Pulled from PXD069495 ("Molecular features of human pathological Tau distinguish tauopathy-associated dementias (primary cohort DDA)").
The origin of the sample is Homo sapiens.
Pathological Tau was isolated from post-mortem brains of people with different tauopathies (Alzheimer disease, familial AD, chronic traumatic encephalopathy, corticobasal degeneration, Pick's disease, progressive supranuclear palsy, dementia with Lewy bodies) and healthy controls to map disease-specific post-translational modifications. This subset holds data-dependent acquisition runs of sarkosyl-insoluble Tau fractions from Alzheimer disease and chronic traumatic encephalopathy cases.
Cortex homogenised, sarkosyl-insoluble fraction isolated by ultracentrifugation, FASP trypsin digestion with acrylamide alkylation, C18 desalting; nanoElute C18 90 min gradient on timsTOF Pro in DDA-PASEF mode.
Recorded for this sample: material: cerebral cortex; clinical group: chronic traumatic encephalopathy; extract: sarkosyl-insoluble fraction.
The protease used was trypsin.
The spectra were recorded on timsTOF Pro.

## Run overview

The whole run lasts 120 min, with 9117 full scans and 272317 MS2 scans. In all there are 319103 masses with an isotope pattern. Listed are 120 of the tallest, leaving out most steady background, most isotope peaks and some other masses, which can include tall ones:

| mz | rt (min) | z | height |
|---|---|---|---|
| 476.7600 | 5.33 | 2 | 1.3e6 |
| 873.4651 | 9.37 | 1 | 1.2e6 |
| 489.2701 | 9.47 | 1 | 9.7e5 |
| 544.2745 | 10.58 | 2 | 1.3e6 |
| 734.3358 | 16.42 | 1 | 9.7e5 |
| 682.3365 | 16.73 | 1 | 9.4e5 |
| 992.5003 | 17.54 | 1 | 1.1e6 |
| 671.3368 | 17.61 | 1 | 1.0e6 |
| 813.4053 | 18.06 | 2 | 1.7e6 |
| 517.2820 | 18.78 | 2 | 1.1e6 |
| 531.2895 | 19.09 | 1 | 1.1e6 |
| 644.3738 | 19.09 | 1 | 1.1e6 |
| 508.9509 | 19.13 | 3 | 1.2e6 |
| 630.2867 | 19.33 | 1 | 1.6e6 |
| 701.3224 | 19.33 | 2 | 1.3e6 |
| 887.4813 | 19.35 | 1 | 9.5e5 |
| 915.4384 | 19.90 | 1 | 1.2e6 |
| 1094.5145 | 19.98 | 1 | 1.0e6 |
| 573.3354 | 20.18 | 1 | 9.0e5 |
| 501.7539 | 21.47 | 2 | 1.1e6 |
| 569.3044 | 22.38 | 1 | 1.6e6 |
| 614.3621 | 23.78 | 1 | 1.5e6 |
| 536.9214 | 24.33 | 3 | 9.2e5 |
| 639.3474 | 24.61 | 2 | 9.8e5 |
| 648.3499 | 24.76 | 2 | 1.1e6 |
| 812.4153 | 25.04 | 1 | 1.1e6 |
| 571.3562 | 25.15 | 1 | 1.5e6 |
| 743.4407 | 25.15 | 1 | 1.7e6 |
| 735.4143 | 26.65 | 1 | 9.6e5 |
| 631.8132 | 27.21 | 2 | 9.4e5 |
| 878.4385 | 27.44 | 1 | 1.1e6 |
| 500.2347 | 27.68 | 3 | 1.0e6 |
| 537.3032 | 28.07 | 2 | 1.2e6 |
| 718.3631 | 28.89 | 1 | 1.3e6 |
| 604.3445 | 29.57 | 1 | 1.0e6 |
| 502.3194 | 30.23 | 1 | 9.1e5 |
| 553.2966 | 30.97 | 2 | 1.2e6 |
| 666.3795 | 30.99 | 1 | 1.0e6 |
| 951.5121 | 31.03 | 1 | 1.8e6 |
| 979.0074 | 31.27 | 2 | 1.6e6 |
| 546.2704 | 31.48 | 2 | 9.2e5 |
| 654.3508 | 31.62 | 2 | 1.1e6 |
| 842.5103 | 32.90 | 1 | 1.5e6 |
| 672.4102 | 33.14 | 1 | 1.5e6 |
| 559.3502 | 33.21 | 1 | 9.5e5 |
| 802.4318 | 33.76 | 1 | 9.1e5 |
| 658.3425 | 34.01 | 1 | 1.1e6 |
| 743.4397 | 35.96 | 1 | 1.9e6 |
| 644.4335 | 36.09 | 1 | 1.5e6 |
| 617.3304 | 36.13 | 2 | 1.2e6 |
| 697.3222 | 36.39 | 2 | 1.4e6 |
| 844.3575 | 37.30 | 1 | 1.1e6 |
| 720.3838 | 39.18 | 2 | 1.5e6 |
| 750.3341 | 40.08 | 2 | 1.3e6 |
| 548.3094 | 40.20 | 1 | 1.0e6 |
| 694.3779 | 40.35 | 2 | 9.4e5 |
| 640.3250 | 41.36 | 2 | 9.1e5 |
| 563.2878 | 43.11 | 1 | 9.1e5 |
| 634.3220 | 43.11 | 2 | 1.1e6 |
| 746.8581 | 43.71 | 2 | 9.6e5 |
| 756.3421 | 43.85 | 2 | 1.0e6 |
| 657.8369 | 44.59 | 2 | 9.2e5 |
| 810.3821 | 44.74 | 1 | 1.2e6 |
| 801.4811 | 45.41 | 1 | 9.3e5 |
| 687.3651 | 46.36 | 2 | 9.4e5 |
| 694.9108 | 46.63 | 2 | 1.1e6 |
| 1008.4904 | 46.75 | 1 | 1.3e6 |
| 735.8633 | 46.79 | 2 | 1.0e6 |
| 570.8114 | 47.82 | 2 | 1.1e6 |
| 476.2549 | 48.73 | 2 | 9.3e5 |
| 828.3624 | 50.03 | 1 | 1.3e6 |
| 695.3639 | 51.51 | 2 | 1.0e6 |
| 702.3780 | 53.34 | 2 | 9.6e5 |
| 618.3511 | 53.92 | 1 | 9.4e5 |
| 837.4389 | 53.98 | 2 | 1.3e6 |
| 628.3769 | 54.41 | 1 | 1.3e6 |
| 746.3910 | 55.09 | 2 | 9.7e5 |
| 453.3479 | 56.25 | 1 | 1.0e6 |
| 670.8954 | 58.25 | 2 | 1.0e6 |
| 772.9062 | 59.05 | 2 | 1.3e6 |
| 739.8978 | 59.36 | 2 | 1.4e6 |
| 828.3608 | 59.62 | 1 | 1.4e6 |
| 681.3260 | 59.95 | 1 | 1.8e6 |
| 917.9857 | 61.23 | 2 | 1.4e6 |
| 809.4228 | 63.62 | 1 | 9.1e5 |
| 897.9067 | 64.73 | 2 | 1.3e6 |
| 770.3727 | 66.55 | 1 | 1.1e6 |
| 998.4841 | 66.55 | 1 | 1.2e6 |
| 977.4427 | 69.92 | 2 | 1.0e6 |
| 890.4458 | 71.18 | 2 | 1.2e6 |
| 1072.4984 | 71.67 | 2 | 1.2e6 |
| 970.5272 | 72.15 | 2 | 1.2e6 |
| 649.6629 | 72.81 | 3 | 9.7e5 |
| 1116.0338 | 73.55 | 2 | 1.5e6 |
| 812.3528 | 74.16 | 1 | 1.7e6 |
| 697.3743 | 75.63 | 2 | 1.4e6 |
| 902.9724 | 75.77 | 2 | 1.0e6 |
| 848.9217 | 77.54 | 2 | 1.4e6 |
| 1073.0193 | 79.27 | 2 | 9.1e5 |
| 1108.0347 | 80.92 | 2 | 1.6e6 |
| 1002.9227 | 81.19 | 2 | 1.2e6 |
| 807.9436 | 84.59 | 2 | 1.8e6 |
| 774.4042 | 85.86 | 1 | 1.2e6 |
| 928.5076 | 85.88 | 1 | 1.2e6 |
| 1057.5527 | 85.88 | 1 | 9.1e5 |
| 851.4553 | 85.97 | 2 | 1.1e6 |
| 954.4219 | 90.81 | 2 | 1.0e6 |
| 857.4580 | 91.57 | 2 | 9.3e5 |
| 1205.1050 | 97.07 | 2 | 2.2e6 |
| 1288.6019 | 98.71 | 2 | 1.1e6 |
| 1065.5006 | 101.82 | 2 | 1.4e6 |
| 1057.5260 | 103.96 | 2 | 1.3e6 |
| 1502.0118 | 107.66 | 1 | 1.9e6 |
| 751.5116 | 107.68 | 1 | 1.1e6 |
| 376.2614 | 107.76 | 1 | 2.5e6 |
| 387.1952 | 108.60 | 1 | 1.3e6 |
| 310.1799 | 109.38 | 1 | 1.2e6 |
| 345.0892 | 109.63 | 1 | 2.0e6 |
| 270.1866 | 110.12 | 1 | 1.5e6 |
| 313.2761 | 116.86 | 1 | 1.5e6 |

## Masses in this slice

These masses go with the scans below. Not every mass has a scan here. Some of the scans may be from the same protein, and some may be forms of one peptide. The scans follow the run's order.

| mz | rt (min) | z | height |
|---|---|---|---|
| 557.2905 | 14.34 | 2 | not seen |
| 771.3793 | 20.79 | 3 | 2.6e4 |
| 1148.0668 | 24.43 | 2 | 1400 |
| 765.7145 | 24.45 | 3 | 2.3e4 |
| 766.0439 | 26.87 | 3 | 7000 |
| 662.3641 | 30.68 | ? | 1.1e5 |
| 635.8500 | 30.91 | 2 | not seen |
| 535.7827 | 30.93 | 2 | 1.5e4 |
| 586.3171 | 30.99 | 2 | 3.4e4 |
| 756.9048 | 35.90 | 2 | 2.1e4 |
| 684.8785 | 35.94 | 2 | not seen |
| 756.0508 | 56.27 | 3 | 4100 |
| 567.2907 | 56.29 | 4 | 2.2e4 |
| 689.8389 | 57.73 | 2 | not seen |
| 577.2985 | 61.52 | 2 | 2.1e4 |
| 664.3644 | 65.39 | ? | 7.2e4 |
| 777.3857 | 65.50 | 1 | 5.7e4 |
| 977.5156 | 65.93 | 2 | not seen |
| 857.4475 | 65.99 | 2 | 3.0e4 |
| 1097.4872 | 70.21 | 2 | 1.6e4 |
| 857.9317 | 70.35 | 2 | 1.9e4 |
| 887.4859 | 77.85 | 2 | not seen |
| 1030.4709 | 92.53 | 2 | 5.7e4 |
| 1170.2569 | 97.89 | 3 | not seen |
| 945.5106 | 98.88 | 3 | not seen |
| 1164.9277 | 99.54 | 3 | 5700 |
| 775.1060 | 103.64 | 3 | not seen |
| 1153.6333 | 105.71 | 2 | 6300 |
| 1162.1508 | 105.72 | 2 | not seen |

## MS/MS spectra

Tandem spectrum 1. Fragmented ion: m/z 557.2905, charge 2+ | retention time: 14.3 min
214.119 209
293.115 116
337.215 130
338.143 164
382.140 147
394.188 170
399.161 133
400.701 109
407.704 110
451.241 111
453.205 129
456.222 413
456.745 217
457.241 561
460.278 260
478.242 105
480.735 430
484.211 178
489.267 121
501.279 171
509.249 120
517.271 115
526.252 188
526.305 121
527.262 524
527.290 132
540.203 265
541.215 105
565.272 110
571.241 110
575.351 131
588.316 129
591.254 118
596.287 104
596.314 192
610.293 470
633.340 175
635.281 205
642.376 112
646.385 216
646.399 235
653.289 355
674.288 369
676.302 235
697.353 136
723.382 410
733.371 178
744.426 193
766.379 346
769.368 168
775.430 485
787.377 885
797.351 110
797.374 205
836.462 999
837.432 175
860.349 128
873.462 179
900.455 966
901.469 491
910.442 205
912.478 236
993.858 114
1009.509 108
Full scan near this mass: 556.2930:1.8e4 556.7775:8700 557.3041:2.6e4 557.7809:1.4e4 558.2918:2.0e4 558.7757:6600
Peak annotations: y8-CH4SO = 836.462, y8 = 900.455, y7 = 787.377, y5 = 527.262, y6-CH4SO = 610.293, y4 = 456.222, y7-CH4SO = 723.382, y6 = 674.288, b2 = 214.119, b8 = 910.442, y7 2+ = 394.188, y7-H2O = 769.368, y5-H2O = 509.249
Putative IDs:
#1 NVILM[Oxidation]AHDGK (99%)

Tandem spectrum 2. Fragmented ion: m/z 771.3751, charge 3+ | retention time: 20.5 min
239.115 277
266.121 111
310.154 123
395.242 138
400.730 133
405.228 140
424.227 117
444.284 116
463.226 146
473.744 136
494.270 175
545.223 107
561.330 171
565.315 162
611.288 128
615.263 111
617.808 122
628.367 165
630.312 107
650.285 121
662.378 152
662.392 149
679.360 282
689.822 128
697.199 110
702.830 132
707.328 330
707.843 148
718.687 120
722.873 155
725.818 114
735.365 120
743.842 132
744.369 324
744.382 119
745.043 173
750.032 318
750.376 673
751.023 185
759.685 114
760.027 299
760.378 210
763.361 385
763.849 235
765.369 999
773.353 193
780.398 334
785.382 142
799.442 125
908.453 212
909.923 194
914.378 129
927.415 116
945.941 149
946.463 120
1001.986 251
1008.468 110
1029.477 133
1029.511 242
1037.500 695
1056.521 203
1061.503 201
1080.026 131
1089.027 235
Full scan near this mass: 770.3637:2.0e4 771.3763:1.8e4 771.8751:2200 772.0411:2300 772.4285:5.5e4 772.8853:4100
Peak annotations: prec-H2O 3+ = 765.369, y19 2+ = 1037.500, b8-NH3 = 763.361, b8 = 780.398, b7 = 679.360, b2 = 239.115, y18 2+ = 1001.986, b9 = 908.453, y9 = 1061.503, y16 2+ = 909.923, b5 = 494.270, y5 = 561.330, b6 = 565.315, y6 = 662.378, b4-H2O = 405.228, y8 2+ = 473.744, y12 2+ = 702.830, y7 = 799.442, b3 = 310.154, y8 = 946.463
Putative IDs:
#1 HTALAANTQSQQN[Deamidated]M[Oxidation]HTTTLAR (95%)

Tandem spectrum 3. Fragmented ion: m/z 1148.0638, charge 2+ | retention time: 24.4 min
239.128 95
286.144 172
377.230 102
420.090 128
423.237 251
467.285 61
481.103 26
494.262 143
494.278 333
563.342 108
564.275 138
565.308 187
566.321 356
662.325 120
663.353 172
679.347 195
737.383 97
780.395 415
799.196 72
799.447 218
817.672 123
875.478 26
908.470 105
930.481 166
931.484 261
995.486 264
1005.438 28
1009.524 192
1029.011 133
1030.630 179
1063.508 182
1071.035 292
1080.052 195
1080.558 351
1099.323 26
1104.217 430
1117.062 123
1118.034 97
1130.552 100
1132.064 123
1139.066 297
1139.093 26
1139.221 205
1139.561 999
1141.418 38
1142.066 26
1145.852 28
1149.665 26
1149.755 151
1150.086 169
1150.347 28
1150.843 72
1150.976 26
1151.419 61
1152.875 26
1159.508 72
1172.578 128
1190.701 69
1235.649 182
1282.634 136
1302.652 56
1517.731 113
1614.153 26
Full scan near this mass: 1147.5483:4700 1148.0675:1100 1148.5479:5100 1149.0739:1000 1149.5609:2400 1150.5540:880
Against scan 2, the neutral mass is about 16.99 Da lighter. The peaks in common include that scan's b5, b6, b7, b8, b9 and y7. Shifted by that mass, divided by the ion's charge: that scan's y19 2+ to 1029.011.
Peak annotations: prec-NH3 2+ = 1139.561, b8 = 780.395, b5 = 494.278, prec-H2O 2+ = 1139.066, y20-NH3 2+ = 1071.035, b10 = 995.486, b4 = 423.237, y7 = 799.447, b7 = 679.347, b6 = 565.308, y8 = 930.481, y11-H2O = 1282.634, y19 2+ = 1029.011, y10 = 1172.578, b7-NH3 = 662.325, b9 = 908.470
Putative IDs:
#1 HTALAANTQSQQNMHTTTLAR (99%)

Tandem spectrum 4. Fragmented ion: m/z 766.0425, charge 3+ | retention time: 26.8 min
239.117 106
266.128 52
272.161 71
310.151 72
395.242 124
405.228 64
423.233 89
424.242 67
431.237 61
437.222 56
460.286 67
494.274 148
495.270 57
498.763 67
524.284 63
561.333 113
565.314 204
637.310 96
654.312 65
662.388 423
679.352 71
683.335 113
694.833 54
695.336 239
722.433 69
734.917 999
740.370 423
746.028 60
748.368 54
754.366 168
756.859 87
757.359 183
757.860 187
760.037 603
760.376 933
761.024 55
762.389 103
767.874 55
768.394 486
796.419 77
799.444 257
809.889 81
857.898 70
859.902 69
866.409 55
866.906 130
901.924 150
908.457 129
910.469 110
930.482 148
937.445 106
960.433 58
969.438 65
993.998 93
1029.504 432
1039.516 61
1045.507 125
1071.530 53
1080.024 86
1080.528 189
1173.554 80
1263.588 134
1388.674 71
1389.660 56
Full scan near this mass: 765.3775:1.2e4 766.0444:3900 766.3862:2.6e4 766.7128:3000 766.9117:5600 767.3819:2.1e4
Relative to scan 3, this peptide measures about 0.99 Da heavier. Shared peaks include scan 3's b4, b5, b6, b7, b9, y7 and y8. Moved by the same mass, divided by the ion's charge: scan 3's y10 to 1173.554, y19 2+ to 1029.504.
Peak annotations: prec-NH3 3+ = 760.376, prec-H2O 3+ = 760.037, y19 2+ = 1029.504, y6 = 662.388, y7 = 799.444, b6 = 565.314, y20 2+ isotope = 1080.528, y16 2+ = 901.924, y8 = 930.482, b5 = 494.274, b9 = 908.457, y9 = 1045.507, a4 = 395.242, y5 = 561.333, y17 2+ = 937.445, b2 = 239.117, b8-H2O = 762.389, y18 2+ = 993.998, b4 = 423.233, y20 2+ = 1080.024, y10 = 1173.554, b3 = 310.151, y5-H2O 2+ = 272.161, y12 = 1388.674, b7 = 679.352, y15-NH3 2+ = 857.898, y4 = 460.286, b18 2+ = 969.438, b4-H2O = 405.228, b18-H2O 2+ = 960.433, y15 2+ = 866.409, y12 2+ = 694.833, y20-NH3 2+ = 1071.530
Putative IDs:
#1 HTALAANTQSQQN[Deamidated]MHTTTLAR (98%)

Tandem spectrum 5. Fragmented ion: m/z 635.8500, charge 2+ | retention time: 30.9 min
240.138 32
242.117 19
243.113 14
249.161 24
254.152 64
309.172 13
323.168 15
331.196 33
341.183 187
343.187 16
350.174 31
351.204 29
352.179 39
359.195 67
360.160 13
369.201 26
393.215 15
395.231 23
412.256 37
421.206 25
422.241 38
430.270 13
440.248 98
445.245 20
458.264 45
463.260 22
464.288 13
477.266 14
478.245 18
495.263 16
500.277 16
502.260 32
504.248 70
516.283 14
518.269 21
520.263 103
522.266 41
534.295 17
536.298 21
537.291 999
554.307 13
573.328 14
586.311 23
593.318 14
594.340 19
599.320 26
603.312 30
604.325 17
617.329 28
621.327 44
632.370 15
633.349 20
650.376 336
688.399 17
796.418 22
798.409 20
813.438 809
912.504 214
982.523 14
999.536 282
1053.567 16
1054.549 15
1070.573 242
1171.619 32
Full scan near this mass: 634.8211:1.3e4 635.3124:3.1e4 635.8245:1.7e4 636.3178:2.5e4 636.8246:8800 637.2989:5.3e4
Peak annotations: y5 = 537.291, y7 = 813.438, y6 = 650.376, y9 = 999.536, y10 = 1070.573, y8 = 912.504, b4-H2O = 341.183, y5-NH3 = 520.263, b5-H2O = 440.248, b4 = 359.195, b3-H2O = 254.152, b5 = 458.264, b6 = 621.327, y3-NH3 = 352.179, a4 = 331.196, y11 = 1171.619, int. SVY = 350.174, b6-H2O = 603.312, y3 = 369.201, y11 2+ = 586.311, y7-NH3 = 796.418, int. SVYI = 463.260, y6-NH3 = 633.349, int. YIPA = 445.245, y9 2+ = 500.277, y10-NH3 = 1053.567, y9-NH3 = 982.523, a5 = 430.270
Putative IDs:
#1 VTASVYIPAHGR (99%)

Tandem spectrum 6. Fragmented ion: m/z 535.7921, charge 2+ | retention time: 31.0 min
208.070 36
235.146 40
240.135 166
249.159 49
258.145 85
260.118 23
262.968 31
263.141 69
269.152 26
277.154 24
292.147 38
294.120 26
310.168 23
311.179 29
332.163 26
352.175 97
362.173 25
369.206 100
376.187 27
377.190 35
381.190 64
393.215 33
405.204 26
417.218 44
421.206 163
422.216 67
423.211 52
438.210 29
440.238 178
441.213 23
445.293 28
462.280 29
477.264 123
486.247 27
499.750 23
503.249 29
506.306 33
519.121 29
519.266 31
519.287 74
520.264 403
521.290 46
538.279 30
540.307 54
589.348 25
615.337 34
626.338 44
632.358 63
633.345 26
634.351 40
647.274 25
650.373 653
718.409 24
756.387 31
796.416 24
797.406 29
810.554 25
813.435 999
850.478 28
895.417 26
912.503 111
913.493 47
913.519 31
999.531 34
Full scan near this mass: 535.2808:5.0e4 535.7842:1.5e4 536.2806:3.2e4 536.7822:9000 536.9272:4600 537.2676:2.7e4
Against scan 5, the neutral mass is about 200.12 Da lighter. Shared peaks include scan 5's y3, y6, y7, y8 and y9. Shifted by that mass: that scan's b5 to 258.145 (b3 here), b6 to 421.206 (b4 here).
Peak annotations: y7 = 813.435, y6 = 650.373, y5-NH3 = 520.264, y4 = 440.238, b3-H2O = 240.135, b4 = 421.206, y8 = 912.503, y3 = 369.206, y3-NH3 = 352.175, b3 = 258.145, int. VY = 263.141, y4-NH3 = 423.211, int. YI-CO = 249.159, int. VY-CO = 235.146, y9 = 999.531, a4 = 393.215, y5 2+ = 269.152, y6-NH3 = 633.345, int. YI = 277.154, y7-NH3 = 796.416
Putative IDs:
#1 ASVYIPAHGR (99%)

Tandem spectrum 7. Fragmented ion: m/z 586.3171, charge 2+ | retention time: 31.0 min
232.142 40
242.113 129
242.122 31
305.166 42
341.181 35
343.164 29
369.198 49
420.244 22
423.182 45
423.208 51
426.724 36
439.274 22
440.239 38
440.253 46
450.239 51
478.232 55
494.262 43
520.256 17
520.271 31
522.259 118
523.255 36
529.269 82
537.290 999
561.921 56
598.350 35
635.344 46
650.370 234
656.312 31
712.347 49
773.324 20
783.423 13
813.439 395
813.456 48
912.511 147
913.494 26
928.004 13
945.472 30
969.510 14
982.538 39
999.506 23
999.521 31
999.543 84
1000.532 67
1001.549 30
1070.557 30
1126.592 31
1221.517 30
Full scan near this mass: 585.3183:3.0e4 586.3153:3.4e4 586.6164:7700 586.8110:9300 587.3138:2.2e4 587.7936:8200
Compared with scan 5, the neutral mass is about 99.07 Da lighter. The peaks in common include scan 5's y3, y5, y6, y7, y8 and y9. Shifted by that mass: that scan's b6 to 522.259 (b5 here).
Peak annotations: y5 = 537.290, y7 = 813.439, y6 = 650.370, y8 = 912.511, b3-H2O = 242.113, b5 = 522.259, y9 = 999.543, y4-NH3 = 423.208, y3 = 369.198, b6 = 635.344, a5 = 494.262, y2 = 232.142, y4 = 440.239, b4-H2O = 341.181, y5-NH3 = 520.271
Putative IDs:
#1 TASVYIPAHGR (99%)

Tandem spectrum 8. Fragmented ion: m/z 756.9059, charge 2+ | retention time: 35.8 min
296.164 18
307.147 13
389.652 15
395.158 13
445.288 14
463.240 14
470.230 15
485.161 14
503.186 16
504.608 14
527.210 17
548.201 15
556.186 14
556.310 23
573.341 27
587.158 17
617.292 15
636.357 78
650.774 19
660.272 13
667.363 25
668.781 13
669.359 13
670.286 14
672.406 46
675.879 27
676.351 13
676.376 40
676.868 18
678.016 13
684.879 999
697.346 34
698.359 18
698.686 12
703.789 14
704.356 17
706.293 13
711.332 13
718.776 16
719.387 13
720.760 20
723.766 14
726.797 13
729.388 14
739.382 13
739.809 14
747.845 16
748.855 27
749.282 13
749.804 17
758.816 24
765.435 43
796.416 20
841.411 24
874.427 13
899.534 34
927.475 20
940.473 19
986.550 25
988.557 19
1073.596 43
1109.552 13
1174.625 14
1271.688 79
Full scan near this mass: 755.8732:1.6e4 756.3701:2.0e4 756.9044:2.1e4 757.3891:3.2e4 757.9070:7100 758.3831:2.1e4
Peak annotations: y13 2+ = 684.879, y12 = 1271.688, y12 2+ = 636.357, y6 = 672.406, y10 = 1073.596, y13-NH3 2+ = 676.376, y8 = 899.534, y5 = 573.341, y13-H2O 2+ = 675.879, y9 = 986.550, b9 = 841.411, y5-NH3 = 556.310, b10 = 940.473, y11 = 1174.625, y14-H2O 2+ = 719.387
Putative IDs:
#1 GSPPTSSNIVQGQIK (99%)

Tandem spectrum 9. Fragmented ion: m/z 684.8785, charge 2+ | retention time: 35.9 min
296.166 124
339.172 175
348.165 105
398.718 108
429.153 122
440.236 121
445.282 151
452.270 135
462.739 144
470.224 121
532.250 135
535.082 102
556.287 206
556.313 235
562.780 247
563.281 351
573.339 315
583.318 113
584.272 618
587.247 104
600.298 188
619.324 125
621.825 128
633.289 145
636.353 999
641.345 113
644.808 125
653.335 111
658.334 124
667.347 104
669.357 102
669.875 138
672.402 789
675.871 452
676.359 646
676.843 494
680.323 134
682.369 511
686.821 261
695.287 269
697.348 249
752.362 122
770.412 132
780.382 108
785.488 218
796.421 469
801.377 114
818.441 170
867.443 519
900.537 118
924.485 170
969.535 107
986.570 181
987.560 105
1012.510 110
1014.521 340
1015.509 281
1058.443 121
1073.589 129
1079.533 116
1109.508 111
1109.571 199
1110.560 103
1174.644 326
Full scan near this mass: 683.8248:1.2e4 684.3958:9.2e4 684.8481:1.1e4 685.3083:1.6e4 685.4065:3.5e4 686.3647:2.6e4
Compared with scan 8, the neutral mass is about 144.05 Da lighter. Recurring here: scan 8's y5, y6, y9, y10, y11 and y12 2+. Shifted by that mass: scan 8's b9 to 697.348 (b7 here), b10 to 796.421 (b8 here).
Peak annotations: y12 2+ = 636.353, y6 = 672.402, prec-NH3 2+ = 676.359, b6 = 584.272, b8 = 796.421, prec-H2O 2+ = 675.871, y11 = 1174.644, y5 = 573.339, b7 = 697.348, y5-NH3 = 556.313, y7 = 785.488, b11 = 1109.571, int. PTSSNI = 600.298, y9 = 986.570, b9 = 924.485, y4 = 445.282, b7-NH3 = 680.323, y10 = 1073.589, b3 = 296.166, b5 = 470.224, y9-NH3 = 969.535, a7 = 669.357
Putative IDs:
#1 PPTSSNIVQGQIK (99%)

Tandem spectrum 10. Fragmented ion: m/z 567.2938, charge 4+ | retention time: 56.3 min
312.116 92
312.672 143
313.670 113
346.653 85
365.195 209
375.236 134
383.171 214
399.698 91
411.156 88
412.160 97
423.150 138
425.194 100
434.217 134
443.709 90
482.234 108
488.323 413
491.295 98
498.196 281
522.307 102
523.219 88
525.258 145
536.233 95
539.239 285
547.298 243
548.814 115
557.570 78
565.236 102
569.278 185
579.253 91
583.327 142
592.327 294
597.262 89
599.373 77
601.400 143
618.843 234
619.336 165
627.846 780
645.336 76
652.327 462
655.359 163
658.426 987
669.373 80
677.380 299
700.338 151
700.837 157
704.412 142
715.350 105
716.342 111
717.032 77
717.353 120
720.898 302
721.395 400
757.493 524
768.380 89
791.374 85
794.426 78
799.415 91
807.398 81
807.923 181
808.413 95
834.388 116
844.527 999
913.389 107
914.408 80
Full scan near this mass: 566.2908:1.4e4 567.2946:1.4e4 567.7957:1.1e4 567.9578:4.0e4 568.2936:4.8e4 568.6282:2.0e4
Peak annotations: y8 = 844.527, y6 = 658.426, y12 2+ = 627.846, y7 = 757.493, b5 = 652.327, y4 = 488.323, y14 2+ isotope = 721.395, y14 2+ = 720.898, y13 2+ = 677.380, y11 2+ = 592.327, b4 = 539.239, y12-H2O 2+ = 618.843, b3 = 365.195, y15 2+ = 807.923, y12-NH3 2+ = 619.336, y5 = 601.400, y11-H2O 2+ = 583.327, y3 = 375.236, y10 2+ = 548.814, y9 2+ = 491.295, y15-NH3 2+ = 799.415
Putative IDs:
#1 VQHC[Propionamide]IC[Propionamide]SVASDHSVGLLSLR (99%)

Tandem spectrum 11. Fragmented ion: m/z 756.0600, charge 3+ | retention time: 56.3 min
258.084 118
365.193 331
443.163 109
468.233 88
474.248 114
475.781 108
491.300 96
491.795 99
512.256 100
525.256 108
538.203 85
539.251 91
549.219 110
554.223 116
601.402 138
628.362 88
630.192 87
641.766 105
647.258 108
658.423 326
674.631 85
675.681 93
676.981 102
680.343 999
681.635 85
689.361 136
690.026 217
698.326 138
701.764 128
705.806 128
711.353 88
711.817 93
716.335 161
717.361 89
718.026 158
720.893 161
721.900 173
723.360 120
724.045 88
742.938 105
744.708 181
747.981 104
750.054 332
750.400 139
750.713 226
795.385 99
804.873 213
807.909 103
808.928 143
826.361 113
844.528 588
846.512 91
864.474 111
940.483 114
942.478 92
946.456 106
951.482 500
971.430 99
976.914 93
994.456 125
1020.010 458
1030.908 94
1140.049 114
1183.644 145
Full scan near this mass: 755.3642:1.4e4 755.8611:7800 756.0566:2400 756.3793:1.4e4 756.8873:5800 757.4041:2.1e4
Same neutral mass as scan 10, in a different charge state and at about the same time. The peaks in common include that scan's b3, y5, y6, y8, y9 2+, y14 2+ and y15 2+.
Peak annotations: y18 3+ = 680.343, y8 = 844.528, y17 2+ = 951.482, y18 2+ = 1020.010, prec-H2O 3+ = 750.054, b3 = 365.193, y6 = 658.423, b14 2+ = 804.873, y14 2+ = 720.893, y11 = 1183.644, y5 = 601.402, b8-H2O = 994.456, b6 = 826.361, int. C[Propionamide]IC[Propionamide]S = 549.219, b17 2+ = 946.456, y15 2+ = 807.909, y9 2+ = 491.300, b12 2+ = 711.817, y17-H2O 2+ = 942.478
Putative IDs:
#1 VQHC[Propionamide]IC[Propionamide]SVASDHSVGLLSLR (99%)

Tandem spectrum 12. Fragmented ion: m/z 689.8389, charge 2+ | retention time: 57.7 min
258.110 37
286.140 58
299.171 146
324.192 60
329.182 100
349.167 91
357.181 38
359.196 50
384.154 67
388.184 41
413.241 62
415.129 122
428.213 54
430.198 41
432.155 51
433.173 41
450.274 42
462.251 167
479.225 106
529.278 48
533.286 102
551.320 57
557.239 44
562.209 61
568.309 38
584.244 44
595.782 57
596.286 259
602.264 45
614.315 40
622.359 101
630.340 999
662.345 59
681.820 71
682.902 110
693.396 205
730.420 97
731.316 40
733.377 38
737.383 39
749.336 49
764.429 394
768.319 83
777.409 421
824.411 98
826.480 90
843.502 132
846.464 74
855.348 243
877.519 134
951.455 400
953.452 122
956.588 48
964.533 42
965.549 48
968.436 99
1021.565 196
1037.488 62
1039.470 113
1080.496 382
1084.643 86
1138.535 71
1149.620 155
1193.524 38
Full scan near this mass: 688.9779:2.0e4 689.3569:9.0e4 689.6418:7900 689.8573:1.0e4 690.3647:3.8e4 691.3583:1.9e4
Peak annotations: y5 = 630.340, y6 = 777.409, y7 = 951.455, y8 = 1080.496, y3 = 462.251, b3 = 299.171, y4 = 533.286, y2 = 349.167, y9-H2O 2+ = 595.782, b4 = 428.213, int. QEC[Propionamide] = 432.155, b6 = 749.336, b5 = 602.264, b5-H2O = 584.244, b6-H2O = 731.316
Putative IDs:
#1 GLQEC[Propionamide]FPAIC[Propionamide]R (99%)

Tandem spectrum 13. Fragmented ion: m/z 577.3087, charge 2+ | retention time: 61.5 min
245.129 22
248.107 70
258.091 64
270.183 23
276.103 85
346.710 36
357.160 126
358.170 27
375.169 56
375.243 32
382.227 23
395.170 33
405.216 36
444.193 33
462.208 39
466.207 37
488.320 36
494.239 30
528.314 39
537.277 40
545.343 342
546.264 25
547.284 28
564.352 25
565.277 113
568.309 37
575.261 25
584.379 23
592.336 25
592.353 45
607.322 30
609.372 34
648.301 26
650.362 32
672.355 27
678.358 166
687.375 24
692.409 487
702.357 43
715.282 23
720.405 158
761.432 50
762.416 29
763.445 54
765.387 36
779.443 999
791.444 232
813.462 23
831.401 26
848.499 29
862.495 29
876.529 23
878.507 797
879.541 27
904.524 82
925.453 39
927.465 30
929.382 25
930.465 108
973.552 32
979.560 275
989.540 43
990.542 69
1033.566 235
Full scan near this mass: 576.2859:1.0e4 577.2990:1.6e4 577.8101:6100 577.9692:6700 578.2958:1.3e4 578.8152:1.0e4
Peak annotations: y7 = 779.443, y8 = 878.507, y6 = 692.409, y5 = 545.343, y9 = 979.560, b3-H2O = 357.160, b2 = 276.103, a2 = 248.107, b2-H2O = 258.091, b3 = 375.169, y7-H2O = 761.432, b4 = 462.208, y5-NH3 = 528.314, prec-H2O 2+ = 568.309, int. SFGL = 405.216, y6 2+ = 346.710, y4 = 488.320, b4-H2O = 444.193, y7-NH3 = 762.416, y2-NH3 = 245.129
Putative IDs:
#1 C[Propionamide]TVSFGLLSR (99%)

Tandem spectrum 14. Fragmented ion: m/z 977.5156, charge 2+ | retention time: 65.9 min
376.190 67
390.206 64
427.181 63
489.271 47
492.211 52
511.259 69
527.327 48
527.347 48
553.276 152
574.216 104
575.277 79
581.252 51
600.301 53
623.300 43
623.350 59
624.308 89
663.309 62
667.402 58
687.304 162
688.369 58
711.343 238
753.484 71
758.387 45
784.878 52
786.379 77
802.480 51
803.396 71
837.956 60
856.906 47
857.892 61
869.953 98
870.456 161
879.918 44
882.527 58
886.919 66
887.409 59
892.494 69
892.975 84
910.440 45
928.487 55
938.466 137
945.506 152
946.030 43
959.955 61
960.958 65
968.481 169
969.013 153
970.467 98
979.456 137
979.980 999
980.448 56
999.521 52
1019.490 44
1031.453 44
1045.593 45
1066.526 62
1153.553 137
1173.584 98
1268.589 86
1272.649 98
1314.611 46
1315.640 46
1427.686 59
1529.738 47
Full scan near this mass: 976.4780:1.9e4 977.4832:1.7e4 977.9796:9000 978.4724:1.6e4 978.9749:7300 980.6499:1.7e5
Peak annotations: y15 2+ isotope = 870.456, prec-NH3 2+ = 969.013, prec-CH4SO 2+ = 945.506, y15 2+ = 869.953, b7 = 753.484, y12 = 1427.686, b8 = 882.527, y5 = 581.252, b5 = 527.327, y11 = 1314.611, b9 = 1045.593
Putative IDs:
#1 SKPLTLLEYNLTM[Oxidation]DTAK (90%)
Probably mixed in: LAQDFLDSQNLSAYNTR, 2+, precursor 978.48. Ions: y3 = 390.206, b5 = 575.277, y5 = 624.308, b6 = 688.369, y6 = 711.343, b7 = 803.396, y8 = 938.466, y9 = 1066.526, y10 = 1153.553, y11 = 1268.589

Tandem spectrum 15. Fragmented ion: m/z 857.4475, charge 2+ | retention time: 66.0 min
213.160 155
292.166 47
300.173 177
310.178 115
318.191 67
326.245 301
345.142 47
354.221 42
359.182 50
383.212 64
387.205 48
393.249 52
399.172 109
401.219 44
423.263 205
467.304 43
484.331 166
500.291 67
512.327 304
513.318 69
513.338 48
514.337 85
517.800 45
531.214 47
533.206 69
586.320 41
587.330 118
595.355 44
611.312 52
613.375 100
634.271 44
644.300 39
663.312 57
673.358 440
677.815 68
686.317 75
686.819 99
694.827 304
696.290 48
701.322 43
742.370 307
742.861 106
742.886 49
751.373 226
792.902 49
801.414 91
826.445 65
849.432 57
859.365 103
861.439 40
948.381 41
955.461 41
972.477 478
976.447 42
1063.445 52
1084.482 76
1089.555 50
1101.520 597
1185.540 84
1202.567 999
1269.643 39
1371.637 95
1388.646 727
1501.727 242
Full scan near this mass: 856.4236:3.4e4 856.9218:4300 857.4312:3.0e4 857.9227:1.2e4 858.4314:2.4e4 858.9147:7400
Peak annotations: y10 = 1202.567, y11 = 1388.646, y9 = 1101.520, y8 = 972.477, y5 = 673.358, y12-H2O 2+ = 742.370, b4 = 512.327, y11 2+ = 694.827, b3 = 326.245, y12 = 1501.727, y12 2+ = 751.373, y3 = 423.263, int. IW = 300.173, a4 = 484.331, b2 = 213.160, y2 = 310.178, y12-NH3 2+ = 742.861, b5 = 613.375, y11-NH3 2+ isotope = 686.819, y11-NH3 = 1371.637, y6 = 801.414, y10-NH3 = 1185.540, y9-NH3 = 1084.482, y11-NH3 2+ = 686.317, y2-H2O = 292.166, int. TEN = 345.142, int. IWT = 401.219, b5-H2O = 595.355, y8-NH3 = 955.461, y4 = 586.320
Putative IDs:
#1 VIIWTENGQSYIYK (99%)

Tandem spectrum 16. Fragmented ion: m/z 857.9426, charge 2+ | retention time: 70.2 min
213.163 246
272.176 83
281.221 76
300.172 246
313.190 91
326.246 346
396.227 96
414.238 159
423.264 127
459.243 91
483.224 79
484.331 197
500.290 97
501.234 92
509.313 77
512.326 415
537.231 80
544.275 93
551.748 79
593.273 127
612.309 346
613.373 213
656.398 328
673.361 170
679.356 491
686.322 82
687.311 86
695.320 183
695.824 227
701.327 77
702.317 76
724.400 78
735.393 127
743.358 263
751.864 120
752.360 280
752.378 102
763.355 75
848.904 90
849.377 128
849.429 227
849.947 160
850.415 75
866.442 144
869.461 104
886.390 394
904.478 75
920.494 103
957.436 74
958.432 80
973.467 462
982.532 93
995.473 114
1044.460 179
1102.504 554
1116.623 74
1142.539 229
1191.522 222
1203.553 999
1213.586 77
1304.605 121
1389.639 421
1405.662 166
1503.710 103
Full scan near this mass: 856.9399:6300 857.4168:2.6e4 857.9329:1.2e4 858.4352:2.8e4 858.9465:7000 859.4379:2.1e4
Relative to scan 15, this peptide measures about 0.99 Da heavier. Recurring here: that scan's b2, b3, b4, b5, y3 and y5. Moved by the same mass, divided by the ion's charge: scan 15's y8 to 973.467, y9 to 1102.504, y10 to 1203.553, y11 to 1389.639, y11 2+ to 695.320.
Peak annotations: y10 = 1203.553, y9 = 1102.504, y8 = 973.467, y11 = 1389.639, b4 = 512.326, b3 = 326.246, y12-NH3 2+ = 743.358, b2 = 213.163, int. IW = 300.172, y11 2+ isotope = 695.824, prec-NH3 2+ = 849.429, b5 = 613.373, a4 = 484.331, y11 2+ = 695.320, y5 = 673.361, y10-H2O 2+ = 593.273, y3 = 423.264, y12 2+ = 751.864, int. IW-CO = 272.176, y11-H2O 2+ = 686.322, y9 2+ = 551.748, b6-H2O = 724.400
Putative IDs:
#1 VIIWTEN[Deamidated]GQSYIYK (85%)
#2 VIIWTENGQ[Deamidated]SYIYK (10%)

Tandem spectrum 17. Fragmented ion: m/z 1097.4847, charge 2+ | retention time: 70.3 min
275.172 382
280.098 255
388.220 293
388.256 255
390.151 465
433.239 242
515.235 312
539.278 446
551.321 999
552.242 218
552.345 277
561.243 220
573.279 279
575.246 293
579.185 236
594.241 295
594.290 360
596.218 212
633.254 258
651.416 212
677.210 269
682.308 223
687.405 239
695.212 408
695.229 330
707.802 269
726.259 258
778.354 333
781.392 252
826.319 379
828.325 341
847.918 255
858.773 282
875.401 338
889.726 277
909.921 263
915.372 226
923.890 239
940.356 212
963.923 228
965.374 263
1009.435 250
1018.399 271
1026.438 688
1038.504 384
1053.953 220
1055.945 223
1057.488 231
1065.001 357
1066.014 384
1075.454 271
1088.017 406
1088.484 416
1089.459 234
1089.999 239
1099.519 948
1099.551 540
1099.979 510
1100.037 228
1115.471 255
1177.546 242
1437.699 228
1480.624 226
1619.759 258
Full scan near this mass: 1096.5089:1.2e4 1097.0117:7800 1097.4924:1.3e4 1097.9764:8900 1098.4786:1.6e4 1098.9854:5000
Peak annotations: prec-H2O 2+ = 1088.484, b5-H2O = 594.290, y6 = 828.325, y4 = 594.241, y2 = 280.098, y15 2+ = 923.890, y15-NH3 2+ = 915.372
Putative IDs:
#1 YLATYSNTDSHISFWQM[Oxidation]N (50%)

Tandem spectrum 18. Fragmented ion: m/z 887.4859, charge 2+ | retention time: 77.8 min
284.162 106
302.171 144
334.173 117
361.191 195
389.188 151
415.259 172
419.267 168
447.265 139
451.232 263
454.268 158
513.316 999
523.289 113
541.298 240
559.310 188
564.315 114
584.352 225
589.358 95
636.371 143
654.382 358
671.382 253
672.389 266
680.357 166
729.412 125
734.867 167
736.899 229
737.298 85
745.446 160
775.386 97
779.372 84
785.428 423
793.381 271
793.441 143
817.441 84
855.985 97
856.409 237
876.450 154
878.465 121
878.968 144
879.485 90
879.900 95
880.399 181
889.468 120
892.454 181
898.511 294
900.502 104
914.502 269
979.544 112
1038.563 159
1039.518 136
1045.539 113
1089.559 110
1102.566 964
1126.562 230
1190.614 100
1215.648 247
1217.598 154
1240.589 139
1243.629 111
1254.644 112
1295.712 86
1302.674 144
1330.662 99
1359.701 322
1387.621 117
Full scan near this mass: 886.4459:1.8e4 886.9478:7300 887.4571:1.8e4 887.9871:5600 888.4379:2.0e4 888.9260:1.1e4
Peak annotations: y4 = 513.316, y10 = 1102.566, y7 = 785.428, b7-H2O = 654.382, y13 = 1359.701, y8 = 898.511, b7 = 672.389, y6 = 671.382, y11 = 1215.648, b6-H2O = 541.298, y14 2+ = 736.899, y5 = 584.352, b6 = 559.310, b4 = 415.259, y13 2+ = 680.357, y10-CH4SO = 1038.563, b5-H2O = 454.268, b9 = 876.450, b3 = 302.171, prec-NH3 2+ = 878.968, y12 = 1302.674, y15 2+ = 793.441, b8 = 729.412, prec-H2O 2+ = 878.465, y9 = 1045.539, b13-H2O = 1243.629, b3-H2O = 284.162, b12 = 1190.614, y13-CH4SO = 1295.712
Putative IDs:
#1 TSLLGSIGM[Oxidation]LNSAPQLR (99%)

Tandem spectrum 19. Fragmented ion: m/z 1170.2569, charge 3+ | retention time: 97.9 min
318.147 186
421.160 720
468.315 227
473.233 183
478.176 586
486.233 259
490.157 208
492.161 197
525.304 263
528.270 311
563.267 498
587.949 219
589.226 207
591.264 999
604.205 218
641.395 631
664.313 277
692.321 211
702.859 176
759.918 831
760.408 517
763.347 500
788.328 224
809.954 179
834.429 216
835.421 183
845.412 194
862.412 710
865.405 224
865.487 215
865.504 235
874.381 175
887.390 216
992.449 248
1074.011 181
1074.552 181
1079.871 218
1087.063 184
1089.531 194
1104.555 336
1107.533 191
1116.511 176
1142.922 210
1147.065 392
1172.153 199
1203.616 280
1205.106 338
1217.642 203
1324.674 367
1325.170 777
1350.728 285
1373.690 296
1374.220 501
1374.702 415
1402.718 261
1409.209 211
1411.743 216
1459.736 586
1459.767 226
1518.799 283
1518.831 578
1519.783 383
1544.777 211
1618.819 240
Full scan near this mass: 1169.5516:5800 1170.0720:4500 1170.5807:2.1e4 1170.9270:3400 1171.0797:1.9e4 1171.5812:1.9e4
Peak annotations: b5 = 591.264, y15 2+ = 759.918, b3 = 421.160, b8 = 862.412, y6 = 641.395, b4 = 478.176, y28 2+ = 1459.736, y15 = 1518.831, b7 = 763.347, a5 = 563.267, a13 = 1374.702, b10 = 1104.555, y26 2+ = 1373.690, y13 = 1350.728, a6 = 664.313, b13 = 1402.718, y8 = 865.487, b6 = 692.321, y27 2+ = 1409.209, y30 2+ = 1544.777, int. AC[Propionamide]DE = 490.157, b11 = 1217.642, y21 2+ = 1089.531, int. M[Oxidation]GI = 318.147
Putative IDs:
#1 C[Propionamide]VM[Oxidation]GITAVEILNAC[Propionamide]DEAVPAAVDSLSHPAVNLK (90%)

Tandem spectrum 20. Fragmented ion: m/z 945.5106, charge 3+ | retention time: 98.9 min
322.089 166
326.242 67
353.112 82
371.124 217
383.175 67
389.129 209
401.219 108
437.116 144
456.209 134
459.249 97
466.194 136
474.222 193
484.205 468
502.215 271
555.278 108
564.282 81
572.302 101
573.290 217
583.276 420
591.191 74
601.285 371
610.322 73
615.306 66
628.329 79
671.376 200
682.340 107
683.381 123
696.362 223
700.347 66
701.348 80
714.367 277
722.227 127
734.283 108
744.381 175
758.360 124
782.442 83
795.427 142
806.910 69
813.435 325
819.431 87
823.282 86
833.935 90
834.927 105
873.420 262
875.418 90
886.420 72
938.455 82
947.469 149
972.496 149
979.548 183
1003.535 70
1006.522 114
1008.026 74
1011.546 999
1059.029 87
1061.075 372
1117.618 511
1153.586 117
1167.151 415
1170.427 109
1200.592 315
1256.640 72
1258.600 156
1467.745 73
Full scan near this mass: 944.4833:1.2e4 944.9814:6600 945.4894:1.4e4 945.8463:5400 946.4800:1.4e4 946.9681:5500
Peak annotations: y18 2+ = 1011.546, y20 2+ = 1117.618, b5-H2O = 484.205, b6-H2O = 583.276, y21 2+ = 1167.151, y19 2+ = 1061.075, b6 = 601.285, b8 = 813.435, b7 = 714.367, b5 = 502.215, b7-H2O = 696.362, b4-H2O = 371.124, a6 = 573.290, b4 = 389.129, a5 = 474.222, y18-CH4SO 2+ = 979.548, b8-H2O = 795.427, y6 = 758.360, y4-NH3 = 555.278, y4 = 572.302, y5 = 701.348, y7 = 886.420, int. IVI = 326.242
Putative IDs:
#1 EDGSIVIVPATQTAIVQLLQGEHM[Oxidation]LR (90%)
Probably mixed in: M[Oxidation]C[Propionamide]DPGMTAFEPEALGNLVEGLDFHR, 3+, precursor 946.10. Ions: b2 = 322.089, b3 = 437.116, y3 = 459.249, b5 = 591.191, b6 = 722.227, y6 = 744.381, b7 = 823.282, y7 = 873.420, y8 = 972.496, b10 = 1170.427, y11 = 1256.640

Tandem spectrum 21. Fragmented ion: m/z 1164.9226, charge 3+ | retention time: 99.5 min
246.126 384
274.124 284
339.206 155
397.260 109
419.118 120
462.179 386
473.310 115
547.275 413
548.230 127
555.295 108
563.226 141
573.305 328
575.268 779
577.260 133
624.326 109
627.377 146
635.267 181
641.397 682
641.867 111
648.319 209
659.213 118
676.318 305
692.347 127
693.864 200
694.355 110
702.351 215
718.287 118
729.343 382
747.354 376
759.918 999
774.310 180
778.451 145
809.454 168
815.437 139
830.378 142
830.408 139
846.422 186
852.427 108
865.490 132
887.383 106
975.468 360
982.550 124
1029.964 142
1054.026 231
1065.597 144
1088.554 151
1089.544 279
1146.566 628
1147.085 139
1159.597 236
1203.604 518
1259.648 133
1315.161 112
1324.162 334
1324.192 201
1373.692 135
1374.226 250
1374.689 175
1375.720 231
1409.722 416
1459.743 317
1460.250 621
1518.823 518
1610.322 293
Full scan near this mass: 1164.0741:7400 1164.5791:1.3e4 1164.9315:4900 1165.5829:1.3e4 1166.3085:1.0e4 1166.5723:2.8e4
Against scan 19, the neutral mass is about 16.00 Da lighter. The peaks in common include that scan's y6, y8, y15, y15 2+, y21 2+, y26 2+ and y28 2+. Moved by the same mass: scan 19's b4 to 462.179, b5 to 575.268, b6 to 676.318, b7 to 747.354, b8 to 846.422.
Peak annotations: y15 2+ = 759.918, b5 = 575.268, y6 = 641.397, y22 2+ = 1146.566, y28 2+ isotope = 1460.250, y15 = 1518.823, a5 = 547.275, b4 = 462.179, a2 = 246.126, b7-H2O = 729.343, b7 = 747.354, b9 = 975.468, y25 2+ = 1324.162, y28 2+ = 1459.743, b6 = 676.318, y31 2+ = 1610.322, b2 = 274.124, y21 2+ = 1089.544, y20 2+ = 1054.026, a6 = 648.319, b8 = 846.422, y16 2+ = 809.454, b10 = 1088.554, y7 = 778.451, y10 = 1065.597, y26 2+ = 1373.692, y24 2+ = 1259.648, y8 = 865.490, y4 = 473.310, y25-H2O 2+ = 1315.161
Putative IDs:
#1 C[Propionamide]VMGITAVEILNAC[Propionamide]DEAVPAAVDSLSHPAVNLK (99%)

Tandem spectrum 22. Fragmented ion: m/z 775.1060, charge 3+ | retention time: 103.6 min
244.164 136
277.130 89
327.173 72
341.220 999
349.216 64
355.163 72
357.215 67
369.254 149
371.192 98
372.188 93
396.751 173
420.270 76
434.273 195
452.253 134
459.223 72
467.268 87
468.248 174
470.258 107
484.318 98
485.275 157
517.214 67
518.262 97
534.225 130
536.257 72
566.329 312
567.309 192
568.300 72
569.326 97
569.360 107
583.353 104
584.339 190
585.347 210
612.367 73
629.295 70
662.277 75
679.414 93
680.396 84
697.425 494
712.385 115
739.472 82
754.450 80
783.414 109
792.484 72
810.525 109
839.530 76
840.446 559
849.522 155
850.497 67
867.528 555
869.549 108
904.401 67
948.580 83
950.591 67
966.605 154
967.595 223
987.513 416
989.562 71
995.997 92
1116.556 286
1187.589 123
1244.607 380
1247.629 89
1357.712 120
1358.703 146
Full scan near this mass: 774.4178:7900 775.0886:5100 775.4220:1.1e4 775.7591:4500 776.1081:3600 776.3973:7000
Peak annotations: y3 = 341.220, y8 = 840.446, b9 = 867.528, b7 = 697.425, y9 = 987.513, y12 = 1244.607, b6-H2O = 566.329, y10 = 1116.556, b6-NH3 = 567.309, b6 = 584.339, b5-NH3 = 468.248, b5 = 485.275, b9-H2O = 849.522, b10 = 966.605, y13 isotope = 1358.703, y2 = 244.164, y4-H2O = 452.253, y11 = 1187.589, y13 = 1357.712, y6 = 712.385, y7 = 783.414, b8 = 810.525, y4 = 470.258, y5 = 583.353, int. IGAE = 371.192, b4 = 372.188, b7-H2O = 679.414, b5-H2O = 467.268, b7-NH3 = 680.396, b10-H2O = 948.580, a9 = 839.530, b8-H2O = 792.484, b4-NH3 = 355.163, int. ATAI = 357.215, b9-NH3 = 850.497
Putative IDs:
#1 QATAIVLLGVIGAEFGAEIEPPK (99%)

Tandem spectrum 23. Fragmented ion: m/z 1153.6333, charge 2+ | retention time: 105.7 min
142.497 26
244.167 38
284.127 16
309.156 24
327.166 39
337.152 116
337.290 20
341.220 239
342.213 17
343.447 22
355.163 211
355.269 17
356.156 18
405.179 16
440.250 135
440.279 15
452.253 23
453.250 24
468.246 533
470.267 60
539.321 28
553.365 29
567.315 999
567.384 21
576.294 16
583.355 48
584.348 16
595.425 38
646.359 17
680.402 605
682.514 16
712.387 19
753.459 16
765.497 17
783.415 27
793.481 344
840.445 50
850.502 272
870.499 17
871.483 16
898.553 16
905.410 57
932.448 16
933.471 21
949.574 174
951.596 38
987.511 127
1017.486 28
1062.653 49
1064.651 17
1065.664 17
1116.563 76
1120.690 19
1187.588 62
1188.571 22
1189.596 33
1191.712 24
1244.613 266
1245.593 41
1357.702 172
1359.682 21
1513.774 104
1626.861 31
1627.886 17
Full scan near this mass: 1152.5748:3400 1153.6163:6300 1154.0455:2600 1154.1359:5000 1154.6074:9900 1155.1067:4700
Relative to scan 22, the neutral mass is about 17.04 Da lighter. The peaks in common include scan 22's y6, y7, y8, y9, y10, y11, y12 and y13. Shifted by that mass: scan 22's b8 to 793.481, b9 to 850.502, b10 to 949.574.
Peak annotations: b6 = 567.315, b7 = 680.402, b5 = 468.246, b8 = 793.481, b9 = 850.502, y12 = 1244.613, y3 = 341.220, b4 = 355.163, b10 = 949.574, y13 = 1357.702, a5 = 440.250, y9 = 987.511, b4-H2O = 337.152, y15 = 1513.774, y10 = 1116.563, y11 = 1187.588, y4 = 470.267, y8 = 840.445, b11 = 1062.653, y5 = 583.355, a4 = 327.166, y2 = 244.167, y16 = 1626.861, a6 = 539.321, y7 = 783.415, y4-H2O = 452.253, y6 = 712.387, y17 2+ = 870.499, int. GAEF = 405.179, b3 = 284.127
Putative IDs:
#1 [Gln->pyro-Glu]-QATAIVLLGVIGAEFGAEIEPPK (99%)

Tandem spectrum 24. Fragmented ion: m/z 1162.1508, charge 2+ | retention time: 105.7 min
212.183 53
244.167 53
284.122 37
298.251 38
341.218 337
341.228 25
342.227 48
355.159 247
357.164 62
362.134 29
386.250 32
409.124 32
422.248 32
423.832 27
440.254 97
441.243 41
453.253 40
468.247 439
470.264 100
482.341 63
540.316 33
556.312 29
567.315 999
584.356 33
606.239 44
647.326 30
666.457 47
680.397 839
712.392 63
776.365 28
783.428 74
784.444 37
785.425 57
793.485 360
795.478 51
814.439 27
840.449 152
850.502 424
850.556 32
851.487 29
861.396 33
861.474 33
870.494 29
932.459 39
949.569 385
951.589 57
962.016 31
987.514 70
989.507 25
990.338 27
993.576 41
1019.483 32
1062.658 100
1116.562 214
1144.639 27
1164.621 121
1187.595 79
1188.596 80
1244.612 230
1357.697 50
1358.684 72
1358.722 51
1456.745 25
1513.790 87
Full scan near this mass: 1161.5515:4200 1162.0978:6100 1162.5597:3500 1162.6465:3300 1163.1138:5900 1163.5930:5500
The same neutral mass as scan 22, in a different charge state, but 2 min later. Shared peaks include that scan's y6, y7, y8, y9, y10, y11, y12 and y13.
Peak annotations: b6-NH3 = 567.315, b7-NH3 = 680.397, b5-NH3 = 468.247, b9-NH3 = 850.502, b10-NH3 = 949.569, b8-NH3 = 793.485, y3 = 341.218, b4-NH3 = 355.159, y12 = 1244.612, y10 = 1116.562, y8 = 840.449, y4 = 470.264, b11-NH3 = 1062.658, y15 = 1513.790, y11 isotope = 1188.596, y11 = 1187.595, y7 = 783.428, y9 = 987.514, y6 = 712.392, y2 = 244.167, y13 = 1357.697, b3-NH3 = 284.122, y17-H2O 2+ = 861.474, y17 2+ = 870.494, y14 = 1456.745
Putative IDs:
#1 QATAIVLLGVIGAEFGAEIEPPK (99%)

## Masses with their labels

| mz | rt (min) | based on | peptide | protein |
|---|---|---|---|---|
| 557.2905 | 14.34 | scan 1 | NVILM[Oxidation]AHDGK | WDR7 |
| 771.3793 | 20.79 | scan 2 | HTALAANTQSQQN[Deamidated]M[Oxidation]HTTTLAR | WDR7 |
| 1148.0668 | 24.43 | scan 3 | HTALAANTQSQQNMHTTTLAR | WDR7 |
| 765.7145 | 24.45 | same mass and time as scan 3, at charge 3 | HTALAANTQSQQNMHTTTLAR | WDR7 |
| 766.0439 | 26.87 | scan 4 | HTALAANTQSQQN[Deamidated]MHTTTLAR | WDR7 |
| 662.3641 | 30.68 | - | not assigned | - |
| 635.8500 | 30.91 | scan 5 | VTASVYIPAHGR | WDR7 |
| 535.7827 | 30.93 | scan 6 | ASVYIPAHGR | WDR7 |
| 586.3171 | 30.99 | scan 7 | TASVYIPAHGR | WDR7 |
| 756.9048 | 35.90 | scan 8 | GSPPTSSNIVQGQIK | WDR7 |
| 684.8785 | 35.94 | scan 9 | PPTSSNIVQGQIK | WDR7 |
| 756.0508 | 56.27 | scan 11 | VQHC[Propionamide]IC[Propionamide]SVASDHSVGLLSLR | WDR7 |
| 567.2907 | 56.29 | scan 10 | VQHC[Propionamide]IC[Propionamide]SVASDHSVGLLSLR | WDR7 |
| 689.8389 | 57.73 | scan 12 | GLQEC[Propionamide]FPAIC[Propionamide]R | WDR7 |
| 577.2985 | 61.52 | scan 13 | C[Propionamide]TVSFGLLSR | WDR7 |
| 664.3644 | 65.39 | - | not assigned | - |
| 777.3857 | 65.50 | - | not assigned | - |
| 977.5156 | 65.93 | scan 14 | SKPLTLLEYNLTM[Oxidation]DTAK | WDR7 |
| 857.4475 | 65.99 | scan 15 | VIIWTENGQSYIYK | WDR7 |
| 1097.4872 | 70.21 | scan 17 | YLATYSNTDSHISFWQM[Oxidation]N (uncertain) | WDR7, if the peptide is right |
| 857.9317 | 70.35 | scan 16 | VIIWTEN[Deamidated]GQSYIYK (site uncertain) | WDR7 |
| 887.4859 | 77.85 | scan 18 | TSLLGSIGM[Oxidation]LNSAPQLR | WDR7 |
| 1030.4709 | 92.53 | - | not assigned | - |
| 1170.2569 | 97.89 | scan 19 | C[Propionamide]VM[Oxidation]GITAVEILNAC[Propionamide]DEAVPAAVDSLSHPAVNLK | WDR7 |
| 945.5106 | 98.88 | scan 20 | EDGSIVIVPATQTAIVQLLQGEHM[Oxidation]LR | WDR7 |
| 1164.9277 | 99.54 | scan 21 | C[Propionamide]VMGITAVEILNAC[Propionamide]DEAVPAAVDSLSHPAVNLK | WDR7 |
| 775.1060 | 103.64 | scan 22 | QATAIVLLGVIGAEFGAEIEPPK | WDR7 |
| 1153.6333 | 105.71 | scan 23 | [Gln->pyro-Glu]-QATAIVLLGVIGAEFGAEIEPPK | WDR7 |
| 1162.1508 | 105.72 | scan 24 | QATAIVLLGVIGAEFGAEIEPPK | WDR7 |

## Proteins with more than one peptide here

- Scans 1, 2, 3, 4, 5, 6, 7, 8, 9, 10, 11, 12, 13, 14, 15, 16, 18, 19, 20, 21, 22, 23 and 24: 16 peptides of WD repeat-containing protein 7 (WDR7, Q9Y4E6). These scans cover residues 271-284, 409-420, 426-451, 529-548, 597-629, 785-801, 831-840, 934-948, 1123-1145, 1281-1301, 1345-1355, 1426-1442 and 1475-1484 of its 1490 residues. Scan 17 may belong here too.